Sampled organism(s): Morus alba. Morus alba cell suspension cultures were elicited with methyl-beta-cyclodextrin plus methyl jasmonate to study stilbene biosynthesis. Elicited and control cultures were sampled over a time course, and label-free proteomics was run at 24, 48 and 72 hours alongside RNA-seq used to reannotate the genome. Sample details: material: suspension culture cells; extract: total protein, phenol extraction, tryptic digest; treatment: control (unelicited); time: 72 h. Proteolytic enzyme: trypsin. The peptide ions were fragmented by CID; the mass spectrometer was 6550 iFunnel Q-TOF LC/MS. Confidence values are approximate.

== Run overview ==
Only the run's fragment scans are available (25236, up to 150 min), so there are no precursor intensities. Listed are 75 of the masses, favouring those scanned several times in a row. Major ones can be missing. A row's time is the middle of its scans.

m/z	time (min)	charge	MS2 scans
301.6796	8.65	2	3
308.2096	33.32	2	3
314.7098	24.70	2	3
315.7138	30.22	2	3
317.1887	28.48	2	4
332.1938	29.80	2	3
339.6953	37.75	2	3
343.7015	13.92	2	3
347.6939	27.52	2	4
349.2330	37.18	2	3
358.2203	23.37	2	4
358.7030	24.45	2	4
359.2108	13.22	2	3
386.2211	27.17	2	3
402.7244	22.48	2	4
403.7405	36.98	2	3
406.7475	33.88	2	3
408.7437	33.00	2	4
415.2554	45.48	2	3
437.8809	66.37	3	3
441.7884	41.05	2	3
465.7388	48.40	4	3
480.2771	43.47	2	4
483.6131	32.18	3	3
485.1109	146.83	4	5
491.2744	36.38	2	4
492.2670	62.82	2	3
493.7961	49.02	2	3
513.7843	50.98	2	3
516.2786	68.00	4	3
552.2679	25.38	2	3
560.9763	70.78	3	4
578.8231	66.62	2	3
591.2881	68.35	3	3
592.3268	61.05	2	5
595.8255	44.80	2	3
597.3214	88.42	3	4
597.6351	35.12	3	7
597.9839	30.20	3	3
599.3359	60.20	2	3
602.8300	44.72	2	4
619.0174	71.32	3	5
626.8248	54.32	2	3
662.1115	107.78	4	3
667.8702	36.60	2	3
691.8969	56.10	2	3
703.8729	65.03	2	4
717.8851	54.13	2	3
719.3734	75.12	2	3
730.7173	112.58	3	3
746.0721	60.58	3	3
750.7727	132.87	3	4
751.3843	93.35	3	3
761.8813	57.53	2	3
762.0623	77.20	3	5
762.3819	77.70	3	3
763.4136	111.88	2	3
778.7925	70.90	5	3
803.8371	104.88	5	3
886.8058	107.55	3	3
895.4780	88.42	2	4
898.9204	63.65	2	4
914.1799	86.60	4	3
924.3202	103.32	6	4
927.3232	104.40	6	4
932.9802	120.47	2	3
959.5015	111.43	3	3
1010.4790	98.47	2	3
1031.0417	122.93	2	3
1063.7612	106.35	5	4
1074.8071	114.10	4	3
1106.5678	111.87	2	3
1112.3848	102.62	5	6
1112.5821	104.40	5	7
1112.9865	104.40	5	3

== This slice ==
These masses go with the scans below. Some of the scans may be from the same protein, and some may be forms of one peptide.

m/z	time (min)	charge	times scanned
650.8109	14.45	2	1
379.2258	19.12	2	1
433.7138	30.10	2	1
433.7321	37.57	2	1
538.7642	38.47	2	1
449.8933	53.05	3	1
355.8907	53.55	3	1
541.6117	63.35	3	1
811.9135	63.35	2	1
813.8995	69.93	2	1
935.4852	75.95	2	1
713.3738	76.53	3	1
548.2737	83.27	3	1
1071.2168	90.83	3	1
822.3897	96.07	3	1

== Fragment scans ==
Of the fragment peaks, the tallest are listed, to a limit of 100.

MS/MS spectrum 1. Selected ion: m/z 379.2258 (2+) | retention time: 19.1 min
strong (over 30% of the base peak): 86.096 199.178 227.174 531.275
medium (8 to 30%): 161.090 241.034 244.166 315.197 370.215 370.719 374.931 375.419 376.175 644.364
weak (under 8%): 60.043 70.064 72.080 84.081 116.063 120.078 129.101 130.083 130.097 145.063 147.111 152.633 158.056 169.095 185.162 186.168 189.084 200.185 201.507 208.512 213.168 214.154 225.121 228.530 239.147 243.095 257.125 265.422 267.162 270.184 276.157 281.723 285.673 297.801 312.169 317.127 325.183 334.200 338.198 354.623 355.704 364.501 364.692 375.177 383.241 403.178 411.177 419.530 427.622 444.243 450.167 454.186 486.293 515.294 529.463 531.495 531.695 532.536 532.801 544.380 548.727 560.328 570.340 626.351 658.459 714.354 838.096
Annotated peaks:
147.111 y1 +K
244.166 y2 +P
315.197 y3 +A
444.243 y4 +E
531.275 y5 +S
644.364 y6 +L
227.174 b2 +LL
129.101 y1-H2O
626.351 y6-H2O
199.178 a2
370.215 p-H2O 2+
370.719 p-NH3 2+
169.095 AP internal
60.043 immonium S
70.064 immonium P
84.081 immonium K-NH3
86.096 immonium L/I
ID: LLSEAPK (prob. 0.99)
Protein: 40S ribosomal protein S25 (L484_008757, W9SFQ2, Morus notabilis)

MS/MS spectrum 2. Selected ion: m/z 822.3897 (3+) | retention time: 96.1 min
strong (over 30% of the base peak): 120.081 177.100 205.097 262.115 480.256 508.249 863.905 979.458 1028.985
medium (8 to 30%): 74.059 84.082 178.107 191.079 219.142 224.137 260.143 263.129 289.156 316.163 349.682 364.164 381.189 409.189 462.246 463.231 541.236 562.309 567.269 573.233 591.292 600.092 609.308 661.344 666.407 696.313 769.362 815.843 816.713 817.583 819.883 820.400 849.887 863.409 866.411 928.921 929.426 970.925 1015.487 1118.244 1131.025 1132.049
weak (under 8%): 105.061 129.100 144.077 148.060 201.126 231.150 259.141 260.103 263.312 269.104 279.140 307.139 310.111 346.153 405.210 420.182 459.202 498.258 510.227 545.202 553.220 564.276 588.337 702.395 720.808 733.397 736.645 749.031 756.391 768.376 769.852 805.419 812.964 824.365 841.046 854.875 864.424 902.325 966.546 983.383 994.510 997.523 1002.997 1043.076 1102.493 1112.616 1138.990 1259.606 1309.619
Annotated peaks:
567.269 y4
696.313 y5 +E
866.411 y7 +AV
994.510 y8 +K
1309.619 y11 +EAD
769.362 y13 2+ +VE
819.883 y14 2+ +T
863.409 y15 2+ +S
928.921 y16 2+ +M
979.458 y17 2+ +T
1028.985 y18 2+ +V
1131.025 y20 2+ +GF
205.097 b2 +GF
262.115 b3 +G
409.189 b4 +F
508.249 b5 +V
609.308 b6 +T
970.925 y17-NH3 2+
591.292 b6-H2O
177.100 a2
381.189 a4
480.256 a5
816.713 p-NH3 3+
405.210 GFVT internal
74.059 immonium T
84.082 immonium K-NH3
120.081 immonium F
863.905 y15 2+ isotope
929.426 y16 2+ isotope
ID: GFGFVTMSTVEEADKAVEMFNR (prob. 0.99)
Protein: 31 kDa ribonucleoprotein (L484_018949, W9RV57, Morus notabilis)

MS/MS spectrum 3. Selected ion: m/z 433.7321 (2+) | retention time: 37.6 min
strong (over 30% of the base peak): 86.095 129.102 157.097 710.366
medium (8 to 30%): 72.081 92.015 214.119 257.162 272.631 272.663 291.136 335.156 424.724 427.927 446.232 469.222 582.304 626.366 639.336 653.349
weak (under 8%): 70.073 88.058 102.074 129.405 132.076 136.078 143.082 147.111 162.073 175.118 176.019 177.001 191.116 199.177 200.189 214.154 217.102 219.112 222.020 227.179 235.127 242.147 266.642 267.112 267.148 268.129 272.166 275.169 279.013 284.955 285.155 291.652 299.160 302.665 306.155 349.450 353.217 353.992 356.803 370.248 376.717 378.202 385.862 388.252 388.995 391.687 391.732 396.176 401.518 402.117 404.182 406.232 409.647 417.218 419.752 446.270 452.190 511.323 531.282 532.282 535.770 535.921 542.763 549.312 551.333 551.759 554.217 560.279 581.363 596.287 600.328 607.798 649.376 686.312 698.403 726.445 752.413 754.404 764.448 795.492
Annotated peaks:
175.118 y1 +R
306.155 y2 +M
469.222 y3 +Y
582.304 y4 +L
291.652 y4 2+
653.349 y5 +A
710.366 y6 +G
157.097 b2 +GV
214.119 b3 +G
285.155 b4 +A
452.190 y3-NH3
267.148 b4-H2O
129.102 a2
257.162 a4
424.724 p-H2O 2+
242.147 GAL internal
72.081 immonium V
86.095 immonium L/I
136.078 immonium Y
ID: GVGALYMR (prob. 0.99)
Protein: cysteine desulfurase (L484_007761, W9RYP8, Morus notabilis)

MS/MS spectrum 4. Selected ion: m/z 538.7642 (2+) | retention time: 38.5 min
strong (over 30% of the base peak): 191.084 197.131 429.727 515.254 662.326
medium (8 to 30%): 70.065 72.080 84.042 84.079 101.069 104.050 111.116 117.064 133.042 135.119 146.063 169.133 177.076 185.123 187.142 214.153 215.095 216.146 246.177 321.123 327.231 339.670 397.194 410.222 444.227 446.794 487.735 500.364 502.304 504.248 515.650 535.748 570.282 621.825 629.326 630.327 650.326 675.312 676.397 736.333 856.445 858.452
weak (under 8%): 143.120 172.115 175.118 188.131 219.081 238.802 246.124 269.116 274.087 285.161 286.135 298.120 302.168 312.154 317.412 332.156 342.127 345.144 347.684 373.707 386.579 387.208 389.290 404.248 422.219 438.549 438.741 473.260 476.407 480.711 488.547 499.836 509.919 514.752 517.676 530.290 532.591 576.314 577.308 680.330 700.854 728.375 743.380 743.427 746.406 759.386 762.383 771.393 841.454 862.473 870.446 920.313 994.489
Annotated peaks:
175.118 y1 +R
515.254 y4 +PEN
662.326 y5 +F
858.452 y7 +PV
429.727 y7 2+
219.081 b2 +MS
743.380 y6-H2O
298.120 b3-H2O
397.194 b4-H2O
191.084 a2
70.065 immonium P
72.080 immonium V
104.050 immonium M
ID: MSPVFPENR (prob. 0.95)
Protein: Cell division protein FtsZ-2-2-like protein (L484_015396, W9RNX7, Morus notabilis)

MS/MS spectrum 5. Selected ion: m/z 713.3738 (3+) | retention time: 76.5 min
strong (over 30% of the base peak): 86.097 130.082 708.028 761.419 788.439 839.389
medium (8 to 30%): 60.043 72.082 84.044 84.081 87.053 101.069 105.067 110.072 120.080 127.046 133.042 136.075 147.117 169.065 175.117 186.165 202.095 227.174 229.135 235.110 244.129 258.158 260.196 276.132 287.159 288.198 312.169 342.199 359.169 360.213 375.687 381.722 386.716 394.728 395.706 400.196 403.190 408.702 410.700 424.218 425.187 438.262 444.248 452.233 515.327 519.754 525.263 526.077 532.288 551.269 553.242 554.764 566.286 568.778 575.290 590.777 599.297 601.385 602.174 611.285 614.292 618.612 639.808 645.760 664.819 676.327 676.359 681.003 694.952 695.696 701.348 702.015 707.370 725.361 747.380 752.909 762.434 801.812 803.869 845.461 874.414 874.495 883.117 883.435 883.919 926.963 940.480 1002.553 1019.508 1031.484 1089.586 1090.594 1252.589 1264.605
Annotated peaks:
260.196 y2 +LK
601.385 y5 +LDI
761.419 y6 +C[Carbamidomethyl]
874.495 y7 +I
1002.553 y9 +GA
1089.586 y10 +S
752.909 y14 2+
747.380 b6
525.263 b9 2+ +SSQ
568.778 b10 2+ +S
1264.605 b12 +GA
883.435 b16 2+
452.233 b8-H2O 2+
874.414 b16-H2O 2+
258.158 a2
707.370 p-H2O 3+
342.199 LDI internal
60.043 immonium S
72.082 immonium V
84.044 immonium Q-NH3
84.081 immonium K-NH3
86.097 immonium L/I
101.069 immonium Q
110.072 immonium H
133.042 immonium C(cam)
ID: VWHPNISSQSGAIC[Carbamidomethyl]LDILK (prob. 0.99)
Protein: E2 ubiquitin-conjugating enzyme (L484_008835, W9RHB5, Morus notabilis)

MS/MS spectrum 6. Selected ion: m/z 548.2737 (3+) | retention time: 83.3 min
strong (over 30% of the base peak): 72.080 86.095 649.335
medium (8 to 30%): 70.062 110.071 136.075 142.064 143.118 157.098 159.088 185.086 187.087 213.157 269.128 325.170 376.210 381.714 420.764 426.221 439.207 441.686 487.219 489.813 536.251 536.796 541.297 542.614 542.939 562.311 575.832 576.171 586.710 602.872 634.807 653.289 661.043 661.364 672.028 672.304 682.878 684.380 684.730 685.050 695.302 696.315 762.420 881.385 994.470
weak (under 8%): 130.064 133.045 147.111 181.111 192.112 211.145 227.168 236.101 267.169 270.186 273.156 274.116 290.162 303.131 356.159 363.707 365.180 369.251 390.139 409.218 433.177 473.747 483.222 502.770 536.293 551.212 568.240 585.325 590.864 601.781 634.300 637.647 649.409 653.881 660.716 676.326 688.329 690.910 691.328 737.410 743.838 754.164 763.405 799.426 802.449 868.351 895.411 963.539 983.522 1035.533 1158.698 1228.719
Annotated peaks:
147.111 y1 +K
536.251 y5
649.335 y6 +I
325.170 y6 2+
762.420 y7 +L
381.714 y7 2+
433.177 b4
695.302 b6 +YV
881.385 b7 +W
994.470 b8 +L
483.222 YGYV internal
72.080 immonium V
86.095 immonium L/I
133.045 immonium C(cam)
136.075 immonium Y
ID: DPYGYVWLIC[Carbamidomethyl]SAAK (prob. 0.90)
Protein: VOC domain-containing protein (L484_015849, W9RDZ4, Morus notabilis)

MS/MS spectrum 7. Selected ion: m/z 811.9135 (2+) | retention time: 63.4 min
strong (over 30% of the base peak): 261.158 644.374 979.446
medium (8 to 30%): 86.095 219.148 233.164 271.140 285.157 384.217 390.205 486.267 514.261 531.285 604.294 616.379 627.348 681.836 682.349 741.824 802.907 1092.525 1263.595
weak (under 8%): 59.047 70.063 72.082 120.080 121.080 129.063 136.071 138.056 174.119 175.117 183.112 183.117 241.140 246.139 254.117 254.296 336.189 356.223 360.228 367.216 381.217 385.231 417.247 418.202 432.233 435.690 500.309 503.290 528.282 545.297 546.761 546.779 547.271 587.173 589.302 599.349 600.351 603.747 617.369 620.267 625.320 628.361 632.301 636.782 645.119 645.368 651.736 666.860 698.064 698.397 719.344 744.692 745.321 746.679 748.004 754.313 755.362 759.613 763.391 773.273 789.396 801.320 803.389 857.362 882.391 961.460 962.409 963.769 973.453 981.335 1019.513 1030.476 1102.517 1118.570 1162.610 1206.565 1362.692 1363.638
Annotated peaks:
175.117 y1 +R
390.205 y3 +SQ
604.294 y5 +VD
719.344 y6 +D
882.391 y7 +Y
979.446 y8 +P
1092.525 y9 +L
546.761 y9 2+
1206.565 y10 +N
1263.595 y11 +G
632.301 y11 2+
1362.692 y12 +V
681.836 y12 2+
755.362 y13 2+ +F
261.158 b2 +IF
360.228 b3 +V
417.247 b4 +G
531.285 b5 +N
644.374 b6 +L
1019.513 b9 +PYD
1118.570 b10 +V
962.409 y8-NH3
514.261 b5-NH3
627.348 b6-NH3
233.164 a2
616.379 a6
802.907 p-H2O 2+
803.389 p-NH3 2+
271.140 VGN internal
418.202 FVGN internal
70.063 immonium P
72.082 immonium V
86.095 immonium L/I
120.080 immonium F
ID: IFVGNLPYDVDSQR (prob. 0.99)
Protein: 31 kDa ribonucleoprotein (L484_018949, W9RV57, Morus notabilis)

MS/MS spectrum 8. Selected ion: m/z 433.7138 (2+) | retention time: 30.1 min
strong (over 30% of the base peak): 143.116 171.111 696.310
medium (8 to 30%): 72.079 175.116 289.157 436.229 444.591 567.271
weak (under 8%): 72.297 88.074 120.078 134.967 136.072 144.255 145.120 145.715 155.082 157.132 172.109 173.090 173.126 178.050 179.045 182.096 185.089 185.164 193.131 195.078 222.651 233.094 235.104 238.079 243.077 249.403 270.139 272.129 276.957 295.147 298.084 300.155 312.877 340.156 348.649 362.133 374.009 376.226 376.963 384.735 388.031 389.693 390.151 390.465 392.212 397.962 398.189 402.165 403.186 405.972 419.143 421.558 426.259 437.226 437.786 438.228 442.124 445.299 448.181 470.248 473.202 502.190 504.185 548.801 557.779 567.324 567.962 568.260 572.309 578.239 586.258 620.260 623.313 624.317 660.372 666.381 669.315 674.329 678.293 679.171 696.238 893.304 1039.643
Annotated peaks:
175.116 y1 +R
289.157 y2 +N
436.229 y3 +F
567.271 y4 +M
696.310 y5 +E
398.189 y6 2+ +V
171.111 b2 +AV
300.155 b3 +E
272.129 y2-NH3
678.293 y5-H2O
143.116 a2
72.079 immonium V
120.078 immonium F
ID: AVEMFNR (prob. 0.99)
Protein: 31 kDa ribonucleoprotein (L484_018949, W9RV57, Morus notabilis)

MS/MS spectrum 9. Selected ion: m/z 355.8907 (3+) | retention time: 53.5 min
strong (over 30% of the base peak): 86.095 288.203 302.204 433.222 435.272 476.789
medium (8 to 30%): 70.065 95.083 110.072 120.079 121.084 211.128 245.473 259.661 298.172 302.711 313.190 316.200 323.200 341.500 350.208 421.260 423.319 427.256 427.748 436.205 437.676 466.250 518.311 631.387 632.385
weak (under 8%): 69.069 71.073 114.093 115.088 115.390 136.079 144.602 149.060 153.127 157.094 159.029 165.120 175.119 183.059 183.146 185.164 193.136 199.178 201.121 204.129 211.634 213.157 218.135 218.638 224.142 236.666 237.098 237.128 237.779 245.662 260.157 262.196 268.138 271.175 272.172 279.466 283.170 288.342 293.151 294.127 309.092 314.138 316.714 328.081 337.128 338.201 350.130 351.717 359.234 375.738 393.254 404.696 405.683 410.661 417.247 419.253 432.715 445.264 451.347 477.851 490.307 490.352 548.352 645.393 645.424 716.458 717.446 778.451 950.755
Annotated peaks:
175.119 y1 +R
288.203 y2 +L
435.272 y3 +F
218.135 y3 2+
548.352 y4 +L
476.789 y8 2+
518.311 b5
259.661 b5 2+
631.387 b6 +L
316.200 b6 2+
778.451 b7 +F
271.175 y2-NH3
193.136 b2-H2O
183.146 a2
350.208 p-NH3 3+
70.065 immonium P
86.095 immonium L/I
110.072 immonium H
120.079 immonium F
ID: LPGHILFLR (prob. 0.90)
Protein: DNA 3'-5' helicase (L484_022689, W9RKW0, Morus notabilis)

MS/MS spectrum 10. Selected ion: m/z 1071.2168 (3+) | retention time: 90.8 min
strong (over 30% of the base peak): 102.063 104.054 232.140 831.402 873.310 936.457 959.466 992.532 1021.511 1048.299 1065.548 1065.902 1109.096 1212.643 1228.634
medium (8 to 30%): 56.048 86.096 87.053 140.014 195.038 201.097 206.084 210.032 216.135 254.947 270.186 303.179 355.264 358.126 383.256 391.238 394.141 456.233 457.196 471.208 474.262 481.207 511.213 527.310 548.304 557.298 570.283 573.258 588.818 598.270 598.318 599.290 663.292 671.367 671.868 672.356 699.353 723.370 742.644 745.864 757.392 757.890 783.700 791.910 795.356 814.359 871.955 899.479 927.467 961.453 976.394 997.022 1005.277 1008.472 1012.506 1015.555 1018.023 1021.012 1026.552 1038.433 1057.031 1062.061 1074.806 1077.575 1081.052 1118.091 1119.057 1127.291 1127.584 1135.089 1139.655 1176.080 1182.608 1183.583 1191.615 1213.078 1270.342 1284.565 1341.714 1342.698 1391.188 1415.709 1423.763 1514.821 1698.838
Annotated peaks:
232.140 y2 +GR
474.262 y4 +EI
831.402 y7 +PME
959.466 y8 +Q
1228.634 y11 +GVI
1341.714 y12 +I
671.367 y12 2+
1698.838 y15 +NNE
899.479 y16 2+ +V
757.392 b7
1026.552 b10 +GLV
557.298 b11 2+ +S
1212.643 b12 +V
672.356 b13 2+ +M
1021.012 b20 2+
548.304 b11-H2O 2+
598.318 b12-NH3 2+
699.353 b14-NH3 2+
927.467 b18-NH3 2+
1012.506 b20-NH3 2+
1062.061 b21-NH3 2+
1118.091 b22-H2O 2+
1182.608 b23-NH3 2+
1065.548 p-NH3 3+
86.096 immonium L/I
104.054 immonium M
671.868 y12 2+ isotope
1021.511 b20 2+ isotope
ID: SSIRPDTGLVSVMAVNNEIGVIQPMEEIGR (prob. 0.90)
Protein: cysteine desulfurase (L484_007761, W9RYP8, Morus notabilis)

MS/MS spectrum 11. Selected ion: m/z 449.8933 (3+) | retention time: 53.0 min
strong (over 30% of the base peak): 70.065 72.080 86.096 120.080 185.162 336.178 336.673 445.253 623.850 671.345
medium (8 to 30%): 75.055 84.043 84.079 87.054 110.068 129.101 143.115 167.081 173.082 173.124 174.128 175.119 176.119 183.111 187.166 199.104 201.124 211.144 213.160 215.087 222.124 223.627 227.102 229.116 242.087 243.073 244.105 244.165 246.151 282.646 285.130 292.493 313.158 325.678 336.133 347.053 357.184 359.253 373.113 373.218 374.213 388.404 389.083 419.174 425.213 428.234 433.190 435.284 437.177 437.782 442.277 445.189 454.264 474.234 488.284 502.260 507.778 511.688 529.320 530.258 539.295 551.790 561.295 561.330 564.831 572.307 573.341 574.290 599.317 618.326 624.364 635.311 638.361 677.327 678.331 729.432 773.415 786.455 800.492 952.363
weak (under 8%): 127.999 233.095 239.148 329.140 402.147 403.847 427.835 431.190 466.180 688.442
Annotated peaks:
175.119 y1 +R
374.213 y3 +QA
445.253 y4 +A
574.290 y5 +E
671.345 y6 +P
336.178 y6 2+
213.160 b2 +LV
530.258 b5 +EMG
677.327 b6 +F
357.184 y3-NH3
185.162 a2
431.190 GFPE internal
433.190 MGFP internal
70.065 immonium P
72.080 immonium V
84.043 immonium E-H2O
86.096 immonium L/I
120.080 immonium F
ID: LVEMGFPEAQAR (prob. 0.90)
Protein: E2 ubiquitin-conjugating enzyme (L484_008835, W9RHB5, Morus notabilis)

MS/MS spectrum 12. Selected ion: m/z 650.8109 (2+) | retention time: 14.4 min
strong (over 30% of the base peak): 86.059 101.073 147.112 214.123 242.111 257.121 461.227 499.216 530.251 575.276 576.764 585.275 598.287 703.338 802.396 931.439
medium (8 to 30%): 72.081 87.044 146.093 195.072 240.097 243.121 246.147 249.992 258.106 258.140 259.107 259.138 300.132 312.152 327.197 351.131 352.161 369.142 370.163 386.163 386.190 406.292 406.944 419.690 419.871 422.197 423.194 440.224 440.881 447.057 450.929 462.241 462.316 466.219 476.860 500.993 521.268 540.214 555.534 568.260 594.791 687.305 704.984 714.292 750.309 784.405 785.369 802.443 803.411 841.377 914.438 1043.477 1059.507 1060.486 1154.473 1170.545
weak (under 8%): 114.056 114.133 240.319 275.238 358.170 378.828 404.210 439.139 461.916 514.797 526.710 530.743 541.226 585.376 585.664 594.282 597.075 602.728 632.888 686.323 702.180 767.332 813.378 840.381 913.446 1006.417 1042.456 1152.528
Annotated peaks:
147.112 y1 +K
404.210 y4 +GAE
461.227 y5 +G
575.276 y6 +N
703.338 y7 +Q
802.396 y8 +V
931.439 y9 +E
466.219 y9 2+
1059.507 y10 +Q
530.251 y10 2+
594.282 y11 2+ +Q
114.056 b1 +[Acetyl]-A
242.111 b2 +Q
370.163 b3 +Q
499.216 b4 +E
598.287 b5 +V
840.381 b7 +QN
258.140 y2-H2O
686.323 y7-NH3
784.405 y8-H2O
785.369 y8-NH3
913.446 y9-H2O
914.438 y9-NH3
1042.456 y10-NH3
1170.545 y11-NH3
585.275 y11-H2O 2+
352.161 b3-H2O
86.059 a1
240.097 QE-H2O internal
257.121 QQ internal
258.106 QE internal
386.163 QQE internal
72.081 immonium V
ID: [Acetyl]-AQQEVQNGGAEK (prob. 0.99)
Protein: VOC domain-containing protein (L484_015849, W9RDZ4, Morus notabilis)

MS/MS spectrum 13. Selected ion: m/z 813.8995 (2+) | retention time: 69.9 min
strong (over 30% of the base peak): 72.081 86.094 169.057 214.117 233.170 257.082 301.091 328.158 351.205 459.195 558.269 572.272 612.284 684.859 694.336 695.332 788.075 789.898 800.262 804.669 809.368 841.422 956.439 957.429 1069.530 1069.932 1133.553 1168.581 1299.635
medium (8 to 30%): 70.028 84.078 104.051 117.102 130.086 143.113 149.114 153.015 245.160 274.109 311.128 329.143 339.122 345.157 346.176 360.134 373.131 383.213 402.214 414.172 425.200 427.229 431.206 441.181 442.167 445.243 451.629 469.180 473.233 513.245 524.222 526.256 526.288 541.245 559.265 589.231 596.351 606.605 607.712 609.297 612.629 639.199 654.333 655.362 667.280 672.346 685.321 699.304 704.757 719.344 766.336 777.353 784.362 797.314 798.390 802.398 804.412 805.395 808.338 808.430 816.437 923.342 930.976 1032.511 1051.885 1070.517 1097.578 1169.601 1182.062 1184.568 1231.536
Annotated peaks:
425.200 y3 +YDK
526.256 y4 +T
694.336 y6 +PA
809.368 y7 +D
956.439 y8 +F
1069.530 y9 +L
1168.581 y10 +V
1299.635 y11 +M
214.117 b2 +VN
328.158 b3 +N
459.195 b4 +M
558.269 b5 +V
130.086 y1-NH3
442.167 b4-NH3
541.245 b5-NH3
654.333 b6-NH3
1184.568 b11-H2O
431.206 a4
805.395 p-NH3 2+
345.157 NMV internal
360.134 NNM internal
72.081 immonium V
86.094 immonium L/I
104.051 immonium M
ID: VNNMVLFDPATYDK (prob. 0.99)
Protein: 40S ribosomal protein S25 (L484_008757, W9SFQ2, Morus notabilis)

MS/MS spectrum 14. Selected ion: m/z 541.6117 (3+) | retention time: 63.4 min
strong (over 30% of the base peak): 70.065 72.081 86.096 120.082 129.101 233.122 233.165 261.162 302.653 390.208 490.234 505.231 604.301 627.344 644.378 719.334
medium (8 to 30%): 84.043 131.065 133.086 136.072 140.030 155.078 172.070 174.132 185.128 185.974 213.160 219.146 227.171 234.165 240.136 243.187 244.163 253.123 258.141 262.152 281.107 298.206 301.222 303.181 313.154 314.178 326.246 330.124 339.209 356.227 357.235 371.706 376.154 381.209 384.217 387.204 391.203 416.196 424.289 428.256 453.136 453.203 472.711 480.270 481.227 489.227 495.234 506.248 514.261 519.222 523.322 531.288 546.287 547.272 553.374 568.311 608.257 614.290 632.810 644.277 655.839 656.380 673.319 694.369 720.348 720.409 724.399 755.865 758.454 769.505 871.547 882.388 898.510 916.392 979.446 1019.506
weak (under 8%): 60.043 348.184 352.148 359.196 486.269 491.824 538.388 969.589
Same neutral mass as scan 7, at another charge and at about the same time. The peaks in common include scan 7's b5, b6, b9, y3, y5, y6, y7 and y8.
Annotated peaks:
303.181 y2 +QR
390.208 y3 +S
505.231 y4 +D
253.123 y4 2+
604.301 y5 +V
302.653 y5 2+
719.334 y6 +D
882.388 y7 +Y
979.446 y8 +P
490.234 y8 2+
261.162 b2 +IF
531.288 b5 +VGN
644.378 b6 +L
1019.506 b9 +PYD
481.227 y8-H2O 2+
673.319 y12-NH3 2+
514.261 b5-NH3
627.344 b6-NH3
724.399 b7-NH3
233.165 a2
172.070 GN internal
70.065 immonium P
72.081 immonium V
84.043 immonium Q-NH3
86.096 immonium L/I
120.082 immonium F
ID: IFVGNLPYDVDSQR (prob. 0.99)
Protein: 31 kDa ribonucleoprotein (L484_018949, W9RV57, Morus notabilis)

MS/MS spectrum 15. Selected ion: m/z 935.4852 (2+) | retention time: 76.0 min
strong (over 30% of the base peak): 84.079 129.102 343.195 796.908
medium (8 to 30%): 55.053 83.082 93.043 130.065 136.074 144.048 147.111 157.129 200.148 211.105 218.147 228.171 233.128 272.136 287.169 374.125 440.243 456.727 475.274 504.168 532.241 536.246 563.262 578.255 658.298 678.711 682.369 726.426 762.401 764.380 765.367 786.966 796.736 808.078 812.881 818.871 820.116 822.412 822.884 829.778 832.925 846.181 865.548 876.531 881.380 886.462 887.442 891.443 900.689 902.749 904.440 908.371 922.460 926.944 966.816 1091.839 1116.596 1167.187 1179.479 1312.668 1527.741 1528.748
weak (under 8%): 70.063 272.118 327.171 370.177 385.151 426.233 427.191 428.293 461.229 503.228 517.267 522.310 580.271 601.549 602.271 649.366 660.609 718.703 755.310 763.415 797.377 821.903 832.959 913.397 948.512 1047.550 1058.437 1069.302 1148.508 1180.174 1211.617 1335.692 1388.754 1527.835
Against scan 6, the neutral mass is about 227.16 Da heavier. Shared peaks include that scan's y1 and y5. Shifted by that mass: that scan's b6 to 922.460 (b8 here).
Annotated peaks:
147.111 y1 +K
218.147 y2 +A
536.246 y5 +C[Carbamidomethyl]SA
762.401 y7 +LI
948.512 y8 +W
1047.550 y9 +V
1527.741 y13
764.380 y13 2+
821.903 y14 2+ +D
228.171 b2 +VK
343.195 b3 +D
440.243 b4 +P
922.460 b8
129.102 y1-H2O
812.881 y14-H2O 2+
904.440 b8-H2O
926.944 p-NH3 2+
580.271 PYGYV internal
70.063 immonium P
84.079 immonium K-NH3
136.074 immonium Y
822.412 y14 2+ isotope
1528.748 y13 isotope
ID: VKDPYGYVWLIC[Carbamidomethyl]SAAK (prob. 0.99)
Protein: VOC domain-containing protein (L484_015849, W9RDZ4, Morus notabilis)

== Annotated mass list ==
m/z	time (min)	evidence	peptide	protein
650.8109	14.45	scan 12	[Acetyl]-AQQEVQNGGAEK	VOC domain-containing protein (W9RDZ4)
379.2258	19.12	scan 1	LLSEAPK	40S ribosomal protein S25 (W9SFQ2)
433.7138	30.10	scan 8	AVEMFNR	31 kDa ribonucleoprotein (W9RV57)
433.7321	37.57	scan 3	GVGALYMR	cysteine desulfurase (W9RYP8)
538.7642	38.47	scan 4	MSPVFPENR	Cell division protein FtsZ-2-2-like protein (W9RNX7)
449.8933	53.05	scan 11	LVEMGFPEAQAR	E2 ubiquitin-conjugating enzyme (W9RHB5)
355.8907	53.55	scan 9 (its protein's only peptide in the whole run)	LPGHILFLR	DNA 3'-5' helicase (W9RKW0) (rests on one peptide)
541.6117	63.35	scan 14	IFVGNLPYDVDSQR	31 kDa ribonucleoprotein (W9RV57)
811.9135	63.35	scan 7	IFVGNLPYDVDSQR	31 kDa ribonucleoprotein (W9RV57)
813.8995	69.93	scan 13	VNNMVLFDPATYDK	40S ribosomal protein S25 (W9SFQ2)
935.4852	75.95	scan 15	VKDPYGYVWLIC[Carbamidomethyl]SAAK	VOC domain-containing protein (W9RDZ4)
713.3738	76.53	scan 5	VWHPNISSQSGAIC[Carbamidomethyl]LDILK	E2 ubiquitin-conjugating enzyme (W9RHB5)
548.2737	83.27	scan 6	DPYGYVWLIC[Carbamidomethyl]SAAK	VOC domain-containing protein (W9RDZ4)
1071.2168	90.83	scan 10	SSIRPDTGLVSVMAVNNEIGVIQPMEEIGR	cysteine desulfurase (W9RYP8)
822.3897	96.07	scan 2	GFGFVTMSTVEEADKAVEMFNR	31 kDa ribonucleoprotein (W9RV57)

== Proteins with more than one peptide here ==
- Scans 1 and 13: 2 peptides of 40S ribosomal protein S25 (L484_008757, W9SFQ2, Morus notabilis). These scans cover residues 90-110 of its 161 residues.
- Scans 2, 7, 8 and 14: 3 peptides of 31 kDa ribonucleoprotein (L484_018949, W9RV57, Morus notabilis). These scans cover residues 143-156 and 183-204 of its 319 residues.
- Scans 3 and 10: 2 peptides of cysteine desulfurase (L484_007761, W9RYP8, Morus notabilis). These scans cover residues 192-221 and 265-272 of its 458 residues.
- Scans 5 and 11: 2 peptides of E2 ubiquitin-conjugating enzyme (L484_008835, W9RHB5, Morus notabilis). These scans cover residues 76-94 and 164-175 of its 195 residues.
- Scans 6, 12 and 15: 3 peptides of VOC domain-containing protein (L484_015849, W9RDZ4, Morus notabilis). These scans cover residues 2-13 and 142-157 of its 164 residues.